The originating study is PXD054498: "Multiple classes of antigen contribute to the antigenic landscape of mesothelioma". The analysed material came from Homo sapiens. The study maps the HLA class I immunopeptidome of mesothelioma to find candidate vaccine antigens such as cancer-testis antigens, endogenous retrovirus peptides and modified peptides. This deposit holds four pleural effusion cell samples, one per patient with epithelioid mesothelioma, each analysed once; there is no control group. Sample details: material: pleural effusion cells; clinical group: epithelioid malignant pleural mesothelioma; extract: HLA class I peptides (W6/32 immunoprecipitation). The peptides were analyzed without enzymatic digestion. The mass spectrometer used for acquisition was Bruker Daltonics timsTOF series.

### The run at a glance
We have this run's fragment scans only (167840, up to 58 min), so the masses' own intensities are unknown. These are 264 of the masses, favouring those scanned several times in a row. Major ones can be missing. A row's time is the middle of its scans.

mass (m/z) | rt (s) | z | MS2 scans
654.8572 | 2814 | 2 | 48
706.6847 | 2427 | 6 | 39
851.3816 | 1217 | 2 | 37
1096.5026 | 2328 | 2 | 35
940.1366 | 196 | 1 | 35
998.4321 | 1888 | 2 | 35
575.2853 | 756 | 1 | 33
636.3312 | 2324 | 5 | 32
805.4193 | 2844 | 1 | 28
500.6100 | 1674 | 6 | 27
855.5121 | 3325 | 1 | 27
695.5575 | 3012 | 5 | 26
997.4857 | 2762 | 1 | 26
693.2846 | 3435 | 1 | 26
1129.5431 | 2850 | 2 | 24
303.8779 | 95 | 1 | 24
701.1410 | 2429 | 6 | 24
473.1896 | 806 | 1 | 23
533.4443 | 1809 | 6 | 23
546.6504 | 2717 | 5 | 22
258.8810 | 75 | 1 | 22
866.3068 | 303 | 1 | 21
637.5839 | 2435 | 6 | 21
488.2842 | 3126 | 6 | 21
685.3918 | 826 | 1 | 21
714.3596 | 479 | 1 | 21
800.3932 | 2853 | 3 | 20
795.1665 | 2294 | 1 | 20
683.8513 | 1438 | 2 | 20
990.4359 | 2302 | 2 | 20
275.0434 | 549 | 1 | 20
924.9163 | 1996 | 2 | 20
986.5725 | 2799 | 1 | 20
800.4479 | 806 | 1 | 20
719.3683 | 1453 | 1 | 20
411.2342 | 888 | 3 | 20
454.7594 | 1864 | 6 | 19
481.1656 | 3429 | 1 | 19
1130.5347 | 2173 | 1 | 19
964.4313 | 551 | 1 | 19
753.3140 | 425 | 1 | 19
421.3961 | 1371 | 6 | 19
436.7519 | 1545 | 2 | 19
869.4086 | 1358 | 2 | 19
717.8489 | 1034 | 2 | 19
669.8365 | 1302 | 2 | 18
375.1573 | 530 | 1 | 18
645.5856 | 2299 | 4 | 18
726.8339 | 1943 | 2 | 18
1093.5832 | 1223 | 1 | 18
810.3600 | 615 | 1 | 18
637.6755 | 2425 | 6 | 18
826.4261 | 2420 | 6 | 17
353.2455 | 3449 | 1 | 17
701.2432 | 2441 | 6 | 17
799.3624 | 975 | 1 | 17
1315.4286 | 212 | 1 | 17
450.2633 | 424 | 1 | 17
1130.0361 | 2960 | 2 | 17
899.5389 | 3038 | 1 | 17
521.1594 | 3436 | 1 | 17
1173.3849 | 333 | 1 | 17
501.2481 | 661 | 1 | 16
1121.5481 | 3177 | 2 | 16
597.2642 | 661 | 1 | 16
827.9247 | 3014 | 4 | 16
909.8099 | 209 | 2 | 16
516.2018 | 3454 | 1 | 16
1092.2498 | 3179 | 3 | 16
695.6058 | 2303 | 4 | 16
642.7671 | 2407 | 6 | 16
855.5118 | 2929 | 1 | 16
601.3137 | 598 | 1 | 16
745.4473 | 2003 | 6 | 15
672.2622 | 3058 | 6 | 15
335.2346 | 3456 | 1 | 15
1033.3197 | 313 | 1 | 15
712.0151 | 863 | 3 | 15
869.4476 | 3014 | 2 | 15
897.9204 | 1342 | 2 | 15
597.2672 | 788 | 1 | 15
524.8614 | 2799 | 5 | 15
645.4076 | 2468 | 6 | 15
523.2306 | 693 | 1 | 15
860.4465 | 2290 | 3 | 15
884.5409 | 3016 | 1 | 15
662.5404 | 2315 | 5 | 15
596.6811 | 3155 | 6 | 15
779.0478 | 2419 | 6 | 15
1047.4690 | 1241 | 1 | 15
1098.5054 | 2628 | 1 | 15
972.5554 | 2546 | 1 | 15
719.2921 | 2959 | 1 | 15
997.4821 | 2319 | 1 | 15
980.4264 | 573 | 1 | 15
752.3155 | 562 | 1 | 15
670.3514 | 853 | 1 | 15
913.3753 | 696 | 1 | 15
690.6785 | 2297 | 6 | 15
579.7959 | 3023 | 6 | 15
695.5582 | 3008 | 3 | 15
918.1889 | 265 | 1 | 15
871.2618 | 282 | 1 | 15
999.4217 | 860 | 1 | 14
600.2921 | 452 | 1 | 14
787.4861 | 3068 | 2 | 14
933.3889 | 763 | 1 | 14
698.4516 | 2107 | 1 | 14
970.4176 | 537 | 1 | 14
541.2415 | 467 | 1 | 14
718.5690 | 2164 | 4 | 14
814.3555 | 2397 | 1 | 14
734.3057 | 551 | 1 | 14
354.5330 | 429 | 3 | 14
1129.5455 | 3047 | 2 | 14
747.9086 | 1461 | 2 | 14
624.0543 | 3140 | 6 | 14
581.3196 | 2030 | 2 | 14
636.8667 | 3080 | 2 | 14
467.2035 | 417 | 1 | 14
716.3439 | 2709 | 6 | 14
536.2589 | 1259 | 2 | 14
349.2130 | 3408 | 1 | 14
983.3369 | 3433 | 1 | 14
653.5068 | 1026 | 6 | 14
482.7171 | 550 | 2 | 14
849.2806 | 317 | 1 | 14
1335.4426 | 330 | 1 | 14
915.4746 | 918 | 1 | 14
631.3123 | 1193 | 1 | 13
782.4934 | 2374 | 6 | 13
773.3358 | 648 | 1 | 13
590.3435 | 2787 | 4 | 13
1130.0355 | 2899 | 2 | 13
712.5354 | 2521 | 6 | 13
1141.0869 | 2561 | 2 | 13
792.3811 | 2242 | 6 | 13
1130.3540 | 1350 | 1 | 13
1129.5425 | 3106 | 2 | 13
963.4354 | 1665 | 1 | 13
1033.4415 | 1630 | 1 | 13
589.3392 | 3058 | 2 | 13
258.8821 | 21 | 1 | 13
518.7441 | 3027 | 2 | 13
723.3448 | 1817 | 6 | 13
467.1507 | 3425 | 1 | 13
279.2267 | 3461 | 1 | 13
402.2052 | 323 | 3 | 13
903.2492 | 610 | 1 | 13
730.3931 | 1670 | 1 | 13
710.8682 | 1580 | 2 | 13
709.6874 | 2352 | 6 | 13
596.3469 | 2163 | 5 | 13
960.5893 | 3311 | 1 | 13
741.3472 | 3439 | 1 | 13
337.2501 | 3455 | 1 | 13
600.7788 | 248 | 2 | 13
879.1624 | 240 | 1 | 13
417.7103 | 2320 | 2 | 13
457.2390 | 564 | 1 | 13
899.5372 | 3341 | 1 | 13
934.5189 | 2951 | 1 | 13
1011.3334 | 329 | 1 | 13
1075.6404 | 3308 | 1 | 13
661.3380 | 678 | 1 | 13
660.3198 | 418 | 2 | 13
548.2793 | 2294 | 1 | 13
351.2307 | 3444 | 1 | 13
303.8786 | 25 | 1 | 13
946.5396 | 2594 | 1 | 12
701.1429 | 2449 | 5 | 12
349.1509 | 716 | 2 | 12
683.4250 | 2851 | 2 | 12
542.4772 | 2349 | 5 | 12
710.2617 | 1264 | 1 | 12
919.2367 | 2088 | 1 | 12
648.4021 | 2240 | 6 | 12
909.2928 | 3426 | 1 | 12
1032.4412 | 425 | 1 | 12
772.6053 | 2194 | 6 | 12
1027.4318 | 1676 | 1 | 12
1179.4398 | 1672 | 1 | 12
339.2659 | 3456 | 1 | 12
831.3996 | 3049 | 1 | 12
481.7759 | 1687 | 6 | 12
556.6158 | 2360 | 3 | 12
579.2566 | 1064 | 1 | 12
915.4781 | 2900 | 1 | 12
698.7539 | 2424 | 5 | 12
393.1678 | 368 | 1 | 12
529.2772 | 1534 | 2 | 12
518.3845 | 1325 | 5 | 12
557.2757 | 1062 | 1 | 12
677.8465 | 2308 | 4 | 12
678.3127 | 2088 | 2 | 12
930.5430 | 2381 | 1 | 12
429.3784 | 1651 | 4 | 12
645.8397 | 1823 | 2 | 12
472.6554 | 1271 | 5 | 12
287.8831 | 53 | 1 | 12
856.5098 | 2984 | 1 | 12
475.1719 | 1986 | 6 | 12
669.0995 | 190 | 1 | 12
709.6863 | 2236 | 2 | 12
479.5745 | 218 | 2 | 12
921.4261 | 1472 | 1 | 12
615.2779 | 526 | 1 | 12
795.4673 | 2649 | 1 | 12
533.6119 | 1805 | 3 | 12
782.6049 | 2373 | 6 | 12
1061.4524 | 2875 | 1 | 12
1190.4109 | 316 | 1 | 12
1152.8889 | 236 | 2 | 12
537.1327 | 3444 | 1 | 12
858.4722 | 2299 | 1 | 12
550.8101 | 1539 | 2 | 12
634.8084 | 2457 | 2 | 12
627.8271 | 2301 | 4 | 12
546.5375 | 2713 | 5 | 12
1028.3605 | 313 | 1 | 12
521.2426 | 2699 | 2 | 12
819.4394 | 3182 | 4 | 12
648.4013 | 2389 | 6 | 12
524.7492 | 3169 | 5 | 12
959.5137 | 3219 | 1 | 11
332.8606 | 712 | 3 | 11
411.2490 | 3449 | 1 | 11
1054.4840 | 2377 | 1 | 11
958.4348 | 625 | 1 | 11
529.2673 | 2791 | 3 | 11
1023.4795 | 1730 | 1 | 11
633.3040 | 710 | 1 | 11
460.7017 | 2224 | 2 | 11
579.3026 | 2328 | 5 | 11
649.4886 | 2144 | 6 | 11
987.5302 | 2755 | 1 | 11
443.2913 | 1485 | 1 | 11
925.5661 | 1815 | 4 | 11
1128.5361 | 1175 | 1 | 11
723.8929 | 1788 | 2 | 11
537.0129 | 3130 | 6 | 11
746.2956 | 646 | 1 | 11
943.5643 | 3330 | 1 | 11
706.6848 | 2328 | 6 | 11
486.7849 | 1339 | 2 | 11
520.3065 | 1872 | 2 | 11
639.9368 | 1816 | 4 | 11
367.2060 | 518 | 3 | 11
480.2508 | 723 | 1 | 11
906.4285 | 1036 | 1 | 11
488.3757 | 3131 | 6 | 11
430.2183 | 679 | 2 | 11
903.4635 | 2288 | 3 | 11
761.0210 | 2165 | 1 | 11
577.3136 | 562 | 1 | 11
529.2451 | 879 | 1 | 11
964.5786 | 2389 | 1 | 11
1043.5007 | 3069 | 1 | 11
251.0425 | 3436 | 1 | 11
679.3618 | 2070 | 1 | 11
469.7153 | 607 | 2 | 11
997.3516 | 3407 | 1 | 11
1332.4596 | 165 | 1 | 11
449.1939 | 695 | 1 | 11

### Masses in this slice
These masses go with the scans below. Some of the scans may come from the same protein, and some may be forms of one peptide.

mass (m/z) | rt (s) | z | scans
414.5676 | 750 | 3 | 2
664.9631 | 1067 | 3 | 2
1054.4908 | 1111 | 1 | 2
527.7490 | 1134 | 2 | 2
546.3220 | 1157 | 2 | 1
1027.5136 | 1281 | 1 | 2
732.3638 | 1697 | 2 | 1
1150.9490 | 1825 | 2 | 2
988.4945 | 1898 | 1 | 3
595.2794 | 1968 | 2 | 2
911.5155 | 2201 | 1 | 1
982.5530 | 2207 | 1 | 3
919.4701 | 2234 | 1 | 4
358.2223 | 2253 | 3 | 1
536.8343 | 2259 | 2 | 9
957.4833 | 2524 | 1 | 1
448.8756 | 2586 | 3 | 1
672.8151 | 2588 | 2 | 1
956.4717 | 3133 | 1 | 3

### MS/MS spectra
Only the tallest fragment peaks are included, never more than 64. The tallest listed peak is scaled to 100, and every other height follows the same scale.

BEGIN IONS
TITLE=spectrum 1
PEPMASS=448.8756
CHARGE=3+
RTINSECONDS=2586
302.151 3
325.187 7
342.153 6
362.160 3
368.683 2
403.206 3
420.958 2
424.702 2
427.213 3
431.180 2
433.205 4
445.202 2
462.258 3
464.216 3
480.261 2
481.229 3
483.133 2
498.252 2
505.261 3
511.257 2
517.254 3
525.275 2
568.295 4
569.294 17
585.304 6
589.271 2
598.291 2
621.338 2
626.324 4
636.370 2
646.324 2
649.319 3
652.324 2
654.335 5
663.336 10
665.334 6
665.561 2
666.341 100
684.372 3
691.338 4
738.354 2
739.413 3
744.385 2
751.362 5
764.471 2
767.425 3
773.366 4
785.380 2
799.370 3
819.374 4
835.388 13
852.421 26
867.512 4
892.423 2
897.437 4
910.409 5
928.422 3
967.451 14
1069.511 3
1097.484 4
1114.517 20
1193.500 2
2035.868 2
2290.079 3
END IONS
Candidate: MVFDWPARHW, secure, 99%
Protein: HSPB1-associated protein 1 (HSPBAP1, Q96EW2)
Peak assignments: {"y5": 666.34, "y6": 852.42, "y8": 1114.52, "y4": 569.29, "y7": 967.45, "y6-NH3": 835.39, "y2": 342.15, "y8-NH3": 1097.48, "internal PARH": 462.26, "y5-NH3": 649.32, "y3-NH3": 481.23, "y9-H2O 2+": 598.29, "y3": 498.25}

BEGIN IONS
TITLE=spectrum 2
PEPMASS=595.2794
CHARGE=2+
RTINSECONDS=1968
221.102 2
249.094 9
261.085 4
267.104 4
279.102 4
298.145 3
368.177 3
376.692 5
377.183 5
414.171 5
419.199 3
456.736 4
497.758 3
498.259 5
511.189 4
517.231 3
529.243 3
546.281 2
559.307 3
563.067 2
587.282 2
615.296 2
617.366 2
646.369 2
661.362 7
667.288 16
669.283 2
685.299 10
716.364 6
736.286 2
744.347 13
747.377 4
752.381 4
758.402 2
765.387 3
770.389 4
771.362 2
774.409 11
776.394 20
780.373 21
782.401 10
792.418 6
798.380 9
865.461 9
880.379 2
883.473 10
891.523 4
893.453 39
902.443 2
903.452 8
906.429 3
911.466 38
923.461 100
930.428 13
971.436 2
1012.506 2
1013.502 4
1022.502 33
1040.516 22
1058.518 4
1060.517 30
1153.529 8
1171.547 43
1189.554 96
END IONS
Candidate: EHFDRILEM, secure, 99%
Protein: Inositol polyphosphate 5-phosphatase K (INPP5K, Q9BT40)
Peak assignments: {"y7": 923.46, "p": 1189.55, "b7-H2O": 893.45, "b7": 911.47, "b8-H2O": 1022.50, "y8": 1060.52, "b8": 1040.52, "b6-H2O": 780.37, "y6": 776.39, "b5-H2O": 667.29, "a7": 883.47, "b5": 685.30, "b6": 798.38, "b2-H2O": 249.09, "y5": 661.36, "b3": 414.17, "a6": 770.39, "b2": 267.10, "y2": 279.10, "y2-H2O": 261.09, "b4-H2O": 511.19, "internal FDR": 419.20, "y7-NH3": 906.43, "a8": 1012.51}

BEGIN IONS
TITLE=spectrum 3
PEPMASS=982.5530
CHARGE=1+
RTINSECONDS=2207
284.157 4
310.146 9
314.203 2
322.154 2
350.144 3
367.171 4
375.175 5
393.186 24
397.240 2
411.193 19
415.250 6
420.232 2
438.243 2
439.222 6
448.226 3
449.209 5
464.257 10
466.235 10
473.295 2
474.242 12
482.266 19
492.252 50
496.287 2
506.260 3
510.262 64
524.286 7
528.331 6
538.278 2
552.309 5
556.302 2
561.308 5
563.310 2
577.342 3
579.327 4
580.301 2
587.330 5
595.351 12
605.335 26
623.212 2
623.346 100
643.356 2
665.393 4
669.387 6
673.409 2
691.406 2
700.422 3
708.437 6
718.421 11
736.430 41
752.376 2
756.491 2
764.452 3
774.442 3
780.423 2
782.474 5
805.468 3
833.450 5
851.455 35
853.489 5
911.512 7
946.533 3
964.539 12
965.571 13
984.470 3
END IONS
Candidate: AHTTVIIDL, secure, 99%
Protein: All-trans retinoic acid-induced differentiation factor (ATRAID, Q6UW56)
Peak assignments: {"b6": 623.35, "b5": 510.26, "b5-H2O": 492.25, "b7": 736.43, "b8": 851.46, "b6-H2O": 605.34, "b4-H2O": 393.19, "b4": 411.19, "a5": 482.27, "a6": 595.35, "p-H2O": 964.54, "b7-H2O": 718.42, "b3": 310.15, "y8": 911.51, "a7": 708.44, "internal HTTV": 439.22, "internal TTVI": 415.25, "b8-H2O": 833.45, "internal TVI": 314.20, "y6": 673.41, "y4": 473.30}

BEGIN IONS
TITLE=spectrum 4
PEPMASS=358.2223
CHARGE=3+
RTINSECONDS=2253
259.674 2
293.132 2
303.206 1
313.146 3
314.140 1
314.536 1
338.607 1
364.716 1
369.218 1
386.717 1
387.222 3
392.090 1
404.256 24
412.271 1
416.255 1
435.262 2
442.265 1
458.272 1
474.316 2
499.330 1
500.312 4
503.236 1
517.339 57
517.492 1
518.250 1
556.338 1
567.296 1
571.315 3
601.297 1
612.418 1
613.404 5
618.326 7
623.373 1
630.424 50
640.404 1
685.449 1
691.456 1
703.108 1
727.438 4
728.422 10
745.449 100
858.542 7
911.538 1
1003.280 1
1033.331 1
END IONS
Candidate: TIIDILTKR, probable, 90%
Protein: Annexin A1 (ANXA1, P04083)
Peak assignments: {"y6": 745.45, "y4": 517.34, "y5": 630.42, "y3": 404.26, "y6-NH3": 728.42, "y7": 858.54, "y5-NH3": 613.40, "y6-H2O": 727.44, "y4-NH3": 500.31, "y3-NH3": 387.22, "y4-H2O": 499.33, "b5": 556.34, "y2": 303.21, "y5-H2O": 612.42, "y6-NH3 2+": 364.72}

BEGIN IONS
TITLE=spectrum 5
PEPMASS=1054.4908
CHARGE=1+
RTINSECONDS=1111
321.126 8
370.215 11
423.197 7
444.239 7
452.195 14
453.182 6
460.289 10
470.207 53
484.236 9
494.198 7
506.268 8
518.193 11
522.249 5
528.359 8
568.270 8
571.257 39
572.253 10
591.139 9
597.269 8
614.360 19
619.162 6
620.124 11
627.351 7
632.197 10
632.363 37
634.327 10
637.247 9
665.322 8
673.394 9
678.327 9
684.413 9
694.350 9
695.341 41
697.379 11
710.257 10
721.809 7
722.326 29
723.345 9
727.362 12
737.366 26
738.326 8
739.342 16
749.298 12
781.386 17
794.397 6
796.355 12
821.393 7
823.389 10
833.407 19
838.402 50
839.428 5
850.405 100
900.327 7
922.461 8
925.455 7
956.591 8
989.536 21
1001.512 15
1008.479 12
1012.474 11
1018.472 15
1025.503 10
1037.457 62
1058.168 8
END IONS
Candidate: SEGPITHQW, secure, 99%
Protein: Integrin alpha-L (ITGAL, P20701)
Peak assignments: {"b8": 850.41, "p-NH3": 1037.46, "y3": 470.21, "y7": 838.40, "y4": 571.26, "b7": 722.33, "y6": 781.39, "y3-H2O": 452.20, "y4 iso1": 572.25, "b5": 484.24, "a7": 694.35, "y7-NH3": 821.39}

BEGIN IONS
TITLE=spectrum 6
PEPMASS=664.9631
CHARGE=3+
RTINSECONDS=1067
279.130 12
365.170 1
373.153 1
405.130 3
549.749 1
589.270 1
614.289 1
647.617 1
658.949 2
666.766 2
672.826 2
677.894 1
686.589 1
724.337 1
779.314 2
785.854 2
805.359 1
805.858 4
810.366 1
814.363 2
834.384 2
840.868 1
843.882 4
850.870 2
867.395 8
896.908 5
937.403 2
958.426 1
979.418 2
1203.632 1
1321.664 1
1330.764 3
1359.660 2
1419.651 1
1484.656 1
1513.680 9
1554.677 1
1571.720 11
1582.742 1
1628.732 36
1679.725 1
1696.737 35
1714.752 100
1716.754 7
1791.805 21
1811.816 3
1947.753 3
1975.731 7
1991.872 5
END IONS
Candidate: SNYGPMKGGSFGGRSSGSPY, secure, 99%
Protein: Heterogeneous nuclear ribonucleoprotein A3 (HNRNPA3, P51991)
Peak assignments: {"b18": 1714.75, "y17": 1628.73, "b18-H2O": 1696.74, "y18": 1791.81, "y2": 279.13, "y16": 1571.72, "y9": 867.40, "b17-NH3 2+": 805.86, "b4-NH3": 405.13, "b19": 1811.82, "b17 2+": 814.36, "p-H2O 3+": 658.95, "b16 2+": 785.85, "b10": 979.42, "b17-H2O 2+": 805.36, "y16-NH3": 1554.68, "y8": 810.37}

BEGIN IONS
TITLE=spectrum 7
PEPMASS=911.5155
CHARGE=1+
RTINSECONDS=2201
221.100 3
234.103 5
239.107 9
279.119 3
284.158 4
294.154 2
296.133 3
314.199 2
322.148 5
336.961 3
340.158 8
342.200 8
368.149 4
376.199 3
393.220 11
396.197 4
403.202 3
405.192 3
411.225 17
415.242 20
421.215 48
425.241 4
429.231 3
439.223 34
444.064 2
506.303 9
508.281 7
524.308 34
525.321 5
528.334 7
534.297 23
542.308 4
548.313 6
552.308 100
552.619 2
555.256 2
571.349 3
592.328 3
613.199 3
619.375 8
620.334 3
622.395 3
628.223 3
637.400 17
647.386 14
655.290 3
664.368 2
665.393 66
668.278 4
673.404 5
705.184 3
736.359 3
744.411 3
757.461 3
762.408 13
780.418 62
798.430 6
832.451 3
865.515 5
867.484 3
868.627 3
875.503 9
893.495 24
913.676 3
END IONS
Compared with scan 3, the neutral mass is about 71.04 Da lighter. The peaks in common include scan 3's y6. Shifted by that mass: that scan's b3 to 239.11 (b2 here), b4 to 340.16 (b3 here), b5 to 439.22 (b4 here), b6 to 552.31 (b5 here), b7 to 665.39 (b6 here).
Candidate: HTTVIIDL, secure, 99%
Protein: All-trans retinoic acid-induced differentiation factor (ATRAID, Q6UW56)
Peak assignments: {"b5": 552.31, "b6": 665.39, "b7": 780.42, "b4-H2O": 421.22, "b4": 439.22, "a5": 524.31, "p-H2O": 893.50, "b5-H2O": 534.30, "a4": 411.23, "a6": 637.40, "b6-H2O": 647.39, "b7-H2O": 762.41, "b2": 239.11, "b3": 340.16, "y3-H2O": 342.20, "y6": 673.40, "internal TVI": 314.20}

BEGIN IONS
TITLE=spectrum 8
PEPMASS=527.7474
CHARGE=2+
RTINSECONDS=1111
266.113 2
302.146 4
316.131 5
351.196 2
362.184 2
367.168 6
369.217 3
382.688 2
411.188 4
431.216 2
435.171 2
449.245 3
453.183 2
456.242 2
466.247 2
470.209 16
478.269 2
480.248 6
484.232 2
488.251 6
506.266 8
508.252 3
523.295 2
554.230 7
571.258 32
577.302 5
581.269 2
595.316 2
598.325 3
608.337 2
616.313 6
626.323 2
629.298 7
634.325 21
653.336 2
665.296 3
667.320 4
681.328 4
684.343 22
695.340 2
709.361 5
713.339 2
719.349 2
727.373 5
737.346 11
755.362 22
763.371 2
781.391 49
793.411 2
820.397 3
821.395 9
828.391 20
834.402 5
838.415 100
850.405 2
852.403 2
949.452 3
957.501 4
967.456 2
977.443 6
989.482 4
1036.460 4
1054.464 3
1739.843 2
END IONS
The same neutral mass as scan 5, at another charge and at about the same time. Recurring here: scan 5's b5, b8, y3, y4, y6 and y7.
Candidate: SEGPITHQW, secure, 99%
Protein: Integrin alpha-L (ITGAL, P20701)
Peak assignments: {"y7": 838.42, "y6": 781.39, "y4": 571.26, "y5": 684.34, "y3": 470.21, "y7-NH3": 821.40, "y4-NH3": 554.23, "internal ITHQ": 480.25, "internal THQ": 367.17, "y2-NH3": 316.13, "internal PITHQ": 577.30, "y5-NH3": 667.32, "y8-H2O": 949.45, "internal PITH": 449.25, "y7-H2O": 820.40, "b8": 850.41, "y6-H2O": 763.37, "a5": 456.24, "y3-NH3": 453.18, "b5": 484.23, "y6-NH3 2+": 382.69, "y8": 967.46}

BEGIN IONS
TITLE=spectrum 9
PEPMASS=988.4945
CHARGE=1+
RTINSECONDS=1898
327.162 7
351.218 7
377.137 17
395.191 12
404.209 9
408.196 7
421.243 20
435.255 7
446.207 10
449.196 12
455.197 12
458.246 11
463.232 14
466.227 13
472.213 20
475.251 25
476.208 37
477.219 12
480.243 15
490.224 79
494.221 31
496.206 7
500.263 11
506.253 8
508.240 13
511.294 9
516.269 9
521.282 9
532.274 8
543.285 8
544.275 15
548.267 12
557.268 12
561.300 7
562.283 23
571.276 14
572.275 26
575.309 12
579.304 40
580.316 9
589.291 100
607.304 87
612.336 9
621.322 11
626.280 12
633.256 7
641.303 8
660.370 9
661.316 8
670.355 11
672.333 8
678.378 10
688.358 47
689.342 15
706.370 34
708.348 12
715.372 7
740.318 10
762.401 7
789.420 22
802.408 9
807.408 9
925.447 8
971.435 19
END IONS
Candidate: VSYGSIVTY, secure, 99%
Protein: Complement receptor type 2 (CR2, P20023)
Peak assignments: {"b6-H2O": 589.29, "b6": 607.30, "b7-H2O": 688.36, "a6": 579.30, "b5-H2O": 476.21, "b7": 706.37, "b5": 494.22, "b8-H2O": 789.42, "a5": 466.23, "b5-H2O iso1": 477.22, "y6-H2O": 621.32, "a7": 678.38, "a6 iso1": 580.32, "b8": 807.41}

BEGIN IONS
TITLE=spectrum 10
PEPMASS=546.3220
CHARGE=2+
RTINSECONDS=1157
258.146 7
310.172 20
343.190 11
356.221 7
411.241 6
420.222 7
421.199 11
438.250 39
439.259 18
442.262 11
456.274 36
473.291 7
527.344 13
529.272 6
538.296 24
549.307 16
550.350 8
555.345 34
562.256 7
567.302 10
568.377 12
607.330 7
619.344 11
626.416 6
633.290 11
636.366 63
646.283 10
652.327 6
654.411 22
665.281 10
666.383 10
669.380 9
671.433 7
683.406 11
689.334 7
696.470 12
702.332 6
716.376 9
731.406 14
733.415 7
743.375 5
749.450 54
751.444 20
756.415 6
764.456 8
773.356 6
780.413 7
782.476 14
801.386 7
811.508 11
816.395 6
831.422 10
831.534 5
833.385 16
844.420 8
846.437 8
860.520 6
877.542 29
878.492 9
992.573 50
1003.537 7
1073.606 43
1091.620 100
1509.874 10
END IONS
Candidate: VDKIVVQKY, secure, 99%
Protein: Heterogeneous nuclear ribonucleoprotein A3 (HNRNPA3, P51991)
Peak assignments: {"y5": 636.37, "y6": 749.45, "y8": 992.57, "b4": 456.27, "b5": 555.35, "y7": 877.54, "b6": 654.41, "y2": 310.17, "b4-NH3": 439.26, "b7": 782.48, "a5": 527.34, "b3": 343.19, "y5-NH3": 619.34, "y3-NH3": 421.20, "b7-H2O": 764.46, "y3-H2O": 420.22, "internal VQK": 356.22, "y7-NH3": 860.52, "a6": 626.42}

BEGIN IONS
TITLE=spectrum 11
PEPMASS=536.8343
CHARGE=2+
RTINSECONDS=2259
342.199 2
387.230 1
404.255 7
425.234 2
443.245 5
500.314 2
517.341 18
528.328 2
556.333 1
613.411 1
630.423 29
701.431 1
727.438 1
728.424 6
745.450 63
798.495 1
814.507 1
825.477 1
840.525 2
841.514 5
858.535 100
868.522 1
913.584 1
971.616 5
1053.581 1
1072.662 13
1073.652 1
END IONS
The same neutral mass as scan 4, in a different charge state and at about the same time. Shared peaks include that scan's b5, y3, y4, y5, y6 and y7.
Candidate: TIIDILTKR, secure, 99%
Protein: Annexin A1 (ANXA1, P04083)
Peak assignments: {"y7": 858.54, "y6": 745.45, "y5": 630.42, "y4": 517.34, "p": 1072.66, "y3": 404.26, "y6-NH3": 728.42, "b4": 443.25, "y8": 971.62, "y7-NH3": 841.51, "y7-H2O": 840.53, "b4-H2O": 425.23, "y4-NH3": 500.31, "p-NH3 2+": 528.33, "internal IID": 342.20, "y6-H2O": 727.44, "b5": 556.33, "y3-NH3": 387.23, "p iso1": 1073.65}

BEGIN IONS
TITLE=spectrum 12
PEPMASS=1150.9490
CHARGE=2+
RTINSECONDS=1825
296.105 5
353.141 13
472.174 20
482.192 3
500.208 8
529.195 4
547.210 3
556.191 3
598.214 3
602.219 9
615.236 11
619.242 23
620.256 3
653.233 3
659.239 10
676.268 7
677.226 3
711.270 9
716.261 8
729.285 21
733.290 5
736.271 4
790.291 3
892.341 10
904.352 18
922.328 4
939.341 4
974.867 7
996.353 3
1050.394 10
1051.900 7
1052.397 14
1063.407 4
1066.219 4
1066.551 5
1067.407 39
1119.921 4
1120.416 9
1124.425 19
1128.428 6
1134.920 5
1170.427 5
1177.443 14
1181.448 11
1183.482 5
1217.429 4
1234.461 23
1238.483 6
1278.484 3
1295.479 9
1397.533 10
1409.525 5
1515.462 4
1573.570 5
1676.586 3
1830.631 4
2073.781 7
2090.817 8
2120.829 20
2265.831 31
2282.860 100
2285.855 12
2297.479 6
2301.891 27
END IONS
Candidate: NEGGNFGGGNYGGGGNYNDFGNY, secure, 99%
Protein: Heterogeneous nuclear ribonucleoprotein A3 (HNRNPA3, P51991)
Peak assignments: {"b11": 1067.41, "b6": 619.24, "y12": 1234.46, "y6": 729.29, "b5": 472.17, "b12": 1124.43, "b10": 904.35, "y11": 1177.44, "y3": 353.14, "b13": 1181.45, "y5": 615.24, "y13": 1397.53, "y7": 892.34, "b11-NH3": 1050.39, "b7-NH3": 659.24, "b15": 1295.48, "b6-NH3": 602.22, "y10": 1120.42, "y6-H2O": 711.27, "b8-NH3": 716.26, "y4": 500.21, "b7": 676.27, "b14": 1238.48, "b16": 1409.53, "b8": 733.29, "y9": 1063.41, "y12-NH3": 1217.43, "b6 iso1": 620.26, "y5-NH3": 598.21, "b9": 790.29, "y4-H2O": 482.19, "b15-NH3": 1278.48}

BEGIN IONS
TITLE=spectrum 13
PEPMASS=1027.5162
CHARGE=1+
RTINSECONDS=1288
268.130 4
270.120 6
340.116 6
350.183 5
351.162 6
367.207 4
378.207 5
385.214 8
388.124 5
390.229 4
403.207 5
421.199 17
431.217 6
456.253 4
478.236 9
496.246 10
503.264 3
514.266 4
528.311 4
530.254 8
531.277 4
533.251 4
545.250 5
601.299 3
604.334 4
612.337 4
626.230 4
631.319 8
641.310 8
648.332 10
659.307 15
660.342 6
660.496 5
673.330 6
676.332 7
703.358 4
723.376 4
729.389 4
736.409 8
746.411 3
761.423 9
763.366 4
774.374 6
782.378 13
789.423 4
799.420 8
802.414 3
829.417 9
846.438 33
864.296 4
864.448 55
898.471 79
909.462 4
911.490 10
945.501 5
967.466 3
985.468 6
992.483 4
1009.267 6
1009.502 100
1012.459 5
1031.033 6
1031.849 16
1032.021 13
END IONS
Candidate: EVRAGYLGY, secure, 99%
Protein: Integrin alpha-L (ITGAL, P20701)
Peak assignments: {"p-H2O": 1009.50, "y8": 898.47, "b8": 846.44, "b6-NH3": 659.31, "y7-NH3": 782.38, "b5-NH3": 496.25, "a6": 648.33, "a7": 761.42, "b8-NH3": 829.42, "b3": 385.21, "y7": 799.42, "b6": 676.33, "b4": 456.25, "b7": 789.42}

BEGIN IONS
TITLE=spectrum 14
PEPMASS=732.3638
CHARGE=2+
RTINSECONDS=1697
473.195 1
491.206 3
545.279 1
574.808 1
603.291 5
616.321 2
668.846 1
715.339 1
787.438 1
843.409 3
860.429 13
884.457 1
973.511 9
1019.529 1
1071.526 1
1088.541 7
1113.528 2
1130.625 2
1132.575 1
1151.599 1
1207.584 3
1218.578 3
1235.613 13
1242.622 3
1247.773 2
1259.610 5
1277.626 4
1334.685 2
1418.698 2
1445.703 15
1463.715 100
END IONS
Candidate: EVFDLKERNQW, secure, 99%
Protein: Sorting nexin-13 (SNX13, Q9Y5W8)
Peak assignments: {"p": 1463.72, "y9": 1235.61, "y6": 860.43, "y7": 973.51, "y8": 1088.54, "b10": 1259.61, "y4": 603.29, "y9-NH3": 1218.58, "b10-NH3": 1242.62, "b4": 491.21, "b7-H2O": 843.41, "y10": 1334.69, "b9-H2O": 1113.53, "b6-NH3": 715.34, "b4-H2O": 473.20, "y8-NH3": 1071.53}

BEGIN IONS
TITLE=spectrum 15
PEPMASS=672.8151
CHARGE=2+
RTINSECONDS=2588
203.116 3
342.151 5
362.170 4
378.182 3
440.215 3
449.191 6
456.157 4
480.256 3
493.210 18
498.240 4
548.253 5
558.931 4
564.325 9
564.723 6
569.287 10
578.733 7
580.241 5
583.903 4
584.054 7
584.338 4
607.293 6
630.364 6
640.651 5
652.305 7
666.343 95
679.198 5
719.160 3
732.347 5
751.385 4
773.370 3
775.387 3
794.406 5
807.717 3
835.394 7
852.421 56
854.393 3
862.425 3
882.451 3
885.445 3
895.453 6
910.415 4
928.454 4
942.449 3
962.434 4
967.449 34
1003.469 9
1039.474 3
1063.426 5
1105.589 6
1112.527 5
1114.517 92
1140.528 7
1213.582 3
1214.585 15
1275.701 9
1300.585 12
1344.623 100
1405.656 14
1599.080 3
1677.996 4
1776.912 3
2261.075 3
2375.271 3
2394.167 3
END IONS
The same neutral mass as scan 1, in a different charge state and at about the same time. Shared peaks include scan 1's y2, y4, y5, y6, y7 and y8.
Candidate: MVFDWPARHW, secure, 99%
Protein: HSPB1-associated protein 1 (HSPBAP1, Q96EW2)
Peak assignments: {"p": 1344.62, "y5": 666.34, "y8": 1114.52, "y6": 852.42, "y7": 967.45, "b4": 493.21, "y4": 569.29, "b8": 1003.47, "y6-NH3": 835.39, "b9": 1140.53, "y9 2+": 607.29, "a9": 1112.53, "internal VFDW": 548.25, "y2": 342.15, "internal VFD": 362.17, "y9": 1213.58, "b3": 378.18, "a2": 203.12}

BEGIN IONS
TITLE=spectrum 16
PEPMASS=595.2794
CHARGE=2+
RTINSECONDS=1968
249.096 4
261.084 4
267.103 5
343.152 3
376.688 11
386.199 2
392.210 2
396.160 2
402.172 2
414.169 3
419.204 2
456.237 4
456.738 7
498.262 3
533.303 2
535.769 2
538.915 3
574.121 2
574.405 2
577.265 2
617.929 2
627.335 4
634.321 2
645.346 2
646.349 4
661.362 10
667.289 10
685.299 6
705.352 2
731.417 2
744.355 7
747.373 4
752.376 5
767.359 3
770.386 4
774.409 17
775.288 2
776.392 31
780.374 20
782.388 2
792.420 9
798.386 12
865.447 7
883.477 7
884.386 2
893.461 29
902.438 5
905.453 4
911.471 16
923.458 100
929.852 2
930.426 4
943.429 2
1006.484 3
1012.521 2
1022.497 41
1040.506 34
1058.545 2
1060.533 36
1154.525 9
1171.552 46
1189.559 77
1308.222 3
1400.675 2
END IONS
Same precursor as scan 2 and at about the same time. Shared peaks include that scan's b5, b6, b7, b8, y5, y6, y7 and y8.
Candidate: EHFDRILEM, secure, 99%
Protein: Inositol polyphosphate 5-phosphatase K (INPP5K, Q9BT40)
Peak assignments: {"y7": 923.46, "p": 1189.56, "b8-H2O": 1022.50, "y8": 1060.53, "b8": 1040.51, "y6": 776.39, "b7-H2O": 893.46, "b6-H2O": 780.37, "b7": 911.47, "b6": 798.39, "y5": 661.36, "b5-H2O": 667.29, "a7": 883.48, "b5": 685.30, "b2": 267.10, "y7-H2O": 905.45, "b2-H2O": 249.10, "y2-H2O": 261.08, "b7 2+": 456.24, "a6": 770.39, "b3": 414.17, "b5 2+": 343.15, "a8": 1012.52, "b3-H2O": 396.16, "internal FDR": 419.20}

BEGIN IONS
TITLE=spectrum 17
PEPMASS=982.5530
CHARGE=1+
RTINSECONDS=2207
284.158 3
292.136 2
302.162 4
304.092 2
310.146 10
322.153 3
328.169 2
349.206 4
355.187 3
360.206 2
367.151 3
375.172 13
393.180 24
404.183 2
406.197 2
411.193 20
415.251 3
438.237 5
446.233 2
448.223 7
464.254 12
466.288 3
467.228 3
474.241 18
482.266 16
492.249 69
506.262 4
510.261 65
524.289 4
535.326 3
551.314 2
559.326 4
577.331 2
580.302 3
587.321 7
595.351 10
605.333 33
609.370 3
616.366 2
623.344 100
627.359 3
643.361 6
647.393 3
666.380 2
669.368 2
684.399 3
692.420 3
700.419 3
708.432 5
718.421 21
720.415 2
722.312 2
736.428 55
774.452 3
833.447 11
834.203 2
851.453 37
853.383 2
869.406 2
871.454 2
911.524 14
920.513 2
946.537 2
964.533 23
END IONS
Same precursor as scan 3 and at about the same time. Recurring here: that scan's b3, b4, b5, b6, b7 and b8.
Candidate: AHTTVIIDL, secure, 99%
Protein: All-trans retinoic acid-induced differentiation factor (ATRAID, Q6UW56)
Peak assignments: {"b6": 623.34, "b5-H2O": 492.25, "b5": 510.26, "b7": 736.43, "b8": 851.45, "b6-H2O": 605.33, "b4-H2O": 393.18, "p-H2O": 964.53, "b7-H2O": 718.42, "b4": 411.19, "a5": 482.27, "b8-H2O": 833.45, "b3": 310.15, "a6": 595.35, "a7": 708.43, "internal TTV": 302.16, "internal TTVI": 415.25, "y7": 774.45, "internal TTV-H2O": 284.16, "y3": 360.21}

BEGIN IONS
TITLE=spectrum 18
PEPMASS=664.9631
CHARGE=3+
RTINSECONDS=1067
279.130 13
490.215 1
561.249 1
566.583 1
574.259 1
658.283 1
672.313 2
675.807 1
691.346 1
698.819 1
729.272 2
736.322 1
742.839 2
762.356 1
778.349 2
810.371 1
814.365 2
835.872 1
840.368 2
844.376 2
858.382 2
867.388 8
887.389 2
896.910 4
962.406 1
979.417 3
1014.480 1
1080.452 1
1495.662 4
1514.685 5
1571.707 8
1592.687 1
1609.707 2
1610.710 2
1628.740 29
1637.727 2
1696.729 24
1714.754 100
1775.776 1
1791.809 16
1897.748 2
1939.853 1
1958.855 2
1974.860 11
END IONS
Same precursor as scan 6 and at about the same time. The peaks in common include that scan's b17 2+, b18, y2, y8, y9, y16, y17 and y18.
Candidate: SNYGPMKGGSFGGRSSGSPY, secure, 99%
Protein: Heterogeneous nuclear ribonucleoprotein A3 (HNRNPA3, P51991)
Peak assignments: {"b18": 1714.75, "y17": 1628.74, "b18-H2O": 1696.73, "y18": 1791.81, "y2": 279.13, "y16": 1571.71, "y9": 867.39, "b10": 979.42, "b17-NH3": 1610.71, "b7": 778.35, "b17-H2O": 1609.71, "y14 2+": 672.31, "y18-H2O 2+": 887.39, "b17 2+": 814.37, "b10 2+": 490.22, "y8": 810.37, "y7-NH3": 736.32, "b10-NH3": 962.41, "b14 2+": 698.82, "y10": 1014.48}

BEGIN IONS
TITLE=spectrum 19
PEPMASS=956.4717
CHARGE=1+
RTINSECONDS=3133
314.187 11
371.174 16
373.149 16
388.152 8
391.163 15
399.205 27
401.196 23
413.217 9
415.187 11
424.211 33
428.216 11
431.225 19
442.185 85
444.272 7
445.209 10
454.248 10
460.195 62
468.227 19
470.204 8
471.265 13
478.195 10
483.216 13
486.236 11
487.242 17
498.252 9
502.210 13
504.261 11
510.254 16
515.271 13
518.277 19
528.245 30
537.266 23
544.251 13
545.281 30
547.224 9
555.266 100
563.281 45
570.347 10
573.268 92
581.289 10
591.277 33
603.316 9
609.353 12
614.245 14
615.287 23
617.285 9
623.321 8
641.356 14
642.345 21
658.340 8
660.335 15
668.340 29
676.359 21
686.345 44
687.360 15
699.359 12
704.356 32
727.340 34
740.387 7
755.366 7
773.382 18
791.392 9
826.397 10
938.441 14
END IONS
Candidate: LCSSLSISF, probable, 95%
Protein: Integrin alpha-L (ITGAL, P20701)
Peak assignments: {"b6-H2O": 573.27, "a6": 563.28, "b7-H2O": 686.35, "b6": 591.28, "b7": 704.36, "a7": 676.36, "b8-H2O": 773.38, "b4-H2O": 373.15, "b4": 391.16, "b7-H2O iso1": 687.36, "p-H2O": 938.44, "b5-H2O": 486.24, "b8": 791.39, "y7": 740.39}

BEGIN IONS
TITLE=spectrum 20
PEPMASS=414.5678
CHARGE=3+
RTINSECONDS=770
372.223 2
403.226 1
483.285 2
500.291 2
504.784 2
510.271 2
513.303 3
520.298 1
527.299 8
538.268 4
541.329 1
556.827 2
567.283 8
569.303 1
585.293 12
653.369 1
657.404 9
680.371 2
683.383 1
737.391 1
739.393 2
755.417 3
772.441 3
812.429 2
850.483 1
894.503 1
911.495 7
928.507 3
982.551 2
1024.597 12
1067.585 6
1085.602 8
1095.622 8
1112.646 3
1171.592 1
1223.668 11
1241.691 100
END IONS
Candidate: EALRDLNVRR, secure, 99%
Protein: DISP complex protein LRCH3 (LRCH3, Q96II8)
Peak assignments: {"p": 1241.69, "b5": 585.29, "y8-NH3": 1024.60, "y5": 657.40, "y9-NH3": 1095.62, "y4-NH3": 527.30, "b5-H2O": 567.28, "b8": 911.50, "b9": 1067.59, "y6": 772.44, "y9": 1112.65, "y6-NH3": 755.42, "y7": 928.51, "b7": 812.43, "b6-H2O": 680.37, "y9 2+": 556.83}

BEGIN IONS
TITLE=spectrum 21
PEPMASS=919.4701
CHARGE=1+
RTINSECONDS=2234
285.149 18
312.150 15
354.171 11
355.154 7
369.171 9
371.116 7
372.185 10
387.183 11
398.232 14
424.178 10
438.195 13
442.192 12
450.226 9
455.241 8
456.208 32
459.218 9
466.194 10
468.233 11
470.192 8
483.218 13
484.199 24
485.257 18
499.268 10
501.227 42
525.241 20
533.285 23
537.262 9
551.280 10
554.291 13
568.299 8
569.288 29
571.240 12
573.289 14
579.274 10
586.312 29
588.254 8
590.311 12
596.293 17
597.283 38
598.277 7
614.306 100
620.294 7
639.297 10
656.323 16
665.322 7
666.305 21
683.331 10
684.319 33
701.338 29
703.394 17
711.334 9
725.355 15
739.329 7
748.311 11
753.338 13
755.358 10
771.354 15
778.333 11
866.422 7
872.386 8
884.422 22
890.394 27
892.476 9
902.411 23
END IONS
Candidate: DTIGNLSSL, secure, 98%
Protein: Leucine-rich repeat protein SHOC-2 (SHOC2, Q9UQ13)
Peak assignments: {"b6": 614.31, "b5": 501.23, "b6-NH3": 597.28, "b7-NH3": 684.32, "a6": 586.31, "b7": 701.34, "b5-NH3": 484.20, "y5": 533.29, "internal IGN": 285.15, "b6-H2O": 596.29, "y7": 703.39, "b8-NH3": 771.35, "internal IGNL": 398.23, "y6-NH3": 573.29, "b5-H2O": 483.22, "y6": 590.31, "b4": 387.18, "internal GNLS": 372.19, "b7-H2O": 683.33, "b4-H2O": 369.17, "b6-NH3 iso1": 598.28}

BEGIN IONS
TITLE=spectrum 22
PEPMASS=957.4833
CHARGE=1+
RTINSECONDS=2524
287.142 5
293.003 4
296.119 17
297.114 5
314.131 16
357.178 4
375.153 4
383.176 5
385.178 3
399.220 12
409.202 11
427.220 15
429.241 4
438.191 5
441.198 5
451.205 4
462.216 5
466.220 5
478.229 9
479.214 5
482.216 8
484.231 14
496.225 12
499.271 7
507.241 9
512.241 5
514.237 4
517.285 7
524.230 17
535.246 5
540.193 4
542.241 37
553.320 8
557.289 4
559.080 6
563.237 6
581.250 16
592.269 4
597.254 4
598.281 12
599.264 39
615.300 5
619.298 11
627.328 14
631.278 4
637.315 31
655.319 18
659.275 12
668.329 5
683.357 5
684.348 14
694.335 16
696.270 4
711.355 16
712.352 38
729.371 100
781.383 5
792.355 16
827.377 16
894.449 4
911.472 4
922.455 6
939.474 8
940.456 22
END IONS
Candidate: DLPDTIGNL, secure, 98%
Protein: Leucine-rich repeat protein SHOC-2 (SHOC2, Q9UQ13)
Peak assignments: {"y7": 729.37, "b7": 712.35, "b5": 542.24, "b6-H2O": 637.32, "p-NH3": 940.46, "b6": 655.32, "internal PDT-H2O": 296.12, "b5-H2O": 524.23, "internal PDT": 314.13, "b7-H2O": 694.34, "y7-H2O": 711.36, "internal LPDT": 427.22, "a6": 627.33, "a7": 684.35, "internal PDTIG": 484.23, "internal PDTIGN": 598.28, "y4-NH3": 399.22, "p-H2O": 939.47, "y5-H2O": 499.27, "y5": 517.29, "b4": 441.20, "y6-NH3": 615.30}

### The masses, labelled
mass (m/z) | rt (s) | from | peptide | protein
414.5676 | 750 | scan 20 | EALRDLNVRR | LRCH3
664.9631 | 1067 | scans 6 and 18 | SNYGPMKGGSFGGRSSGSPY | HNRNPA3
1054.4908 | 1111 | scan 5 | SEGPITHQW | ITGAL
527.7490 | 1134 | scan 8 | SEGPITHQW | ITGAL
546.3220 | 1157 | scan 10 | VDKIVVQKY | HNRNPA3
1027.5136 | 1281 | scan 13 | EVRAGYLGY | ITGAL
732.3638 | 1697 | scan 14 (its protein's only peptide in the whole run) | EVFDLKERNQW | SNX13 (rests on one peptide)
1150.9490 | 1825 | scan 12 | NEGGNFGGGNYGGGGNYNDFGNY | HNRNPA3
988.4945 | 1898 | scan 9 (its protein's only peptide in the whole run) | VSYGSIVTY | CR2 (rests on one peptide)
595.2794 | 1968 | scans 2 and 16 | EHFDRILEM | INPP5K
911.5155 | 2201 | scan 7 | HTTVIIDL | ATRAID
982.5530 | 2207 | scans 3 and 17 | AHTTVIIDL | ATRAID
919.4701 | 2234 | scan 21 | DTIGNLSSL | SHOC2
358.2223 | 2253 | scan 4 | TIIDILTKR | ANXA1
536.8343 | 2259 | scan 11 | TIIDILTKR | ANXA1
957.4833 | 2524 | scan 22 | DLPDTIGNL | SHOC2
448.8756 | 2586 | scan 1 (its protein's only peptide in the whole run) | MVFDWPARHW | HSPBAP1 (rests on one peptide)
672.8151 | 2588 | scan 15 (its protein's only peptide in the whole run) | MVFDWPARHW | HSPBAP1 (rests on one peptide)
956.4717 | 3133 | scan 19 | LCSSLSISF | ITGAL

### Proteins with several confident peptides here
- Scans 3, 7 and 17: 2 peptides of All-trans retinoic acid-induced differentiation factor (ATRAID, Q6UW56). These scans cover residues 92-100 of its 229 residues.
- Scans 5, 8, 13 and 19: 3 peptides of Integrin alpha-L (ITGAL, P20701). These scans cover residues 398-406, 980-988 and 1051-1059 of its 1170 residues.
- Scans 6, 10, 12 and 18: 3 peptides of Heterogeneous nuclear ribonucleoprotein A3 (HNRNPA3, P51991). These scans cover residues 180-188, 313-335 and 341-360 of its 378 residues.
- Scans 21 and 22: 2 peptides of Leucine-rich repeat protein SHOC-2 (SHOC2, Q9UQ13). These scans cover residues 275-286 of its 582 residues.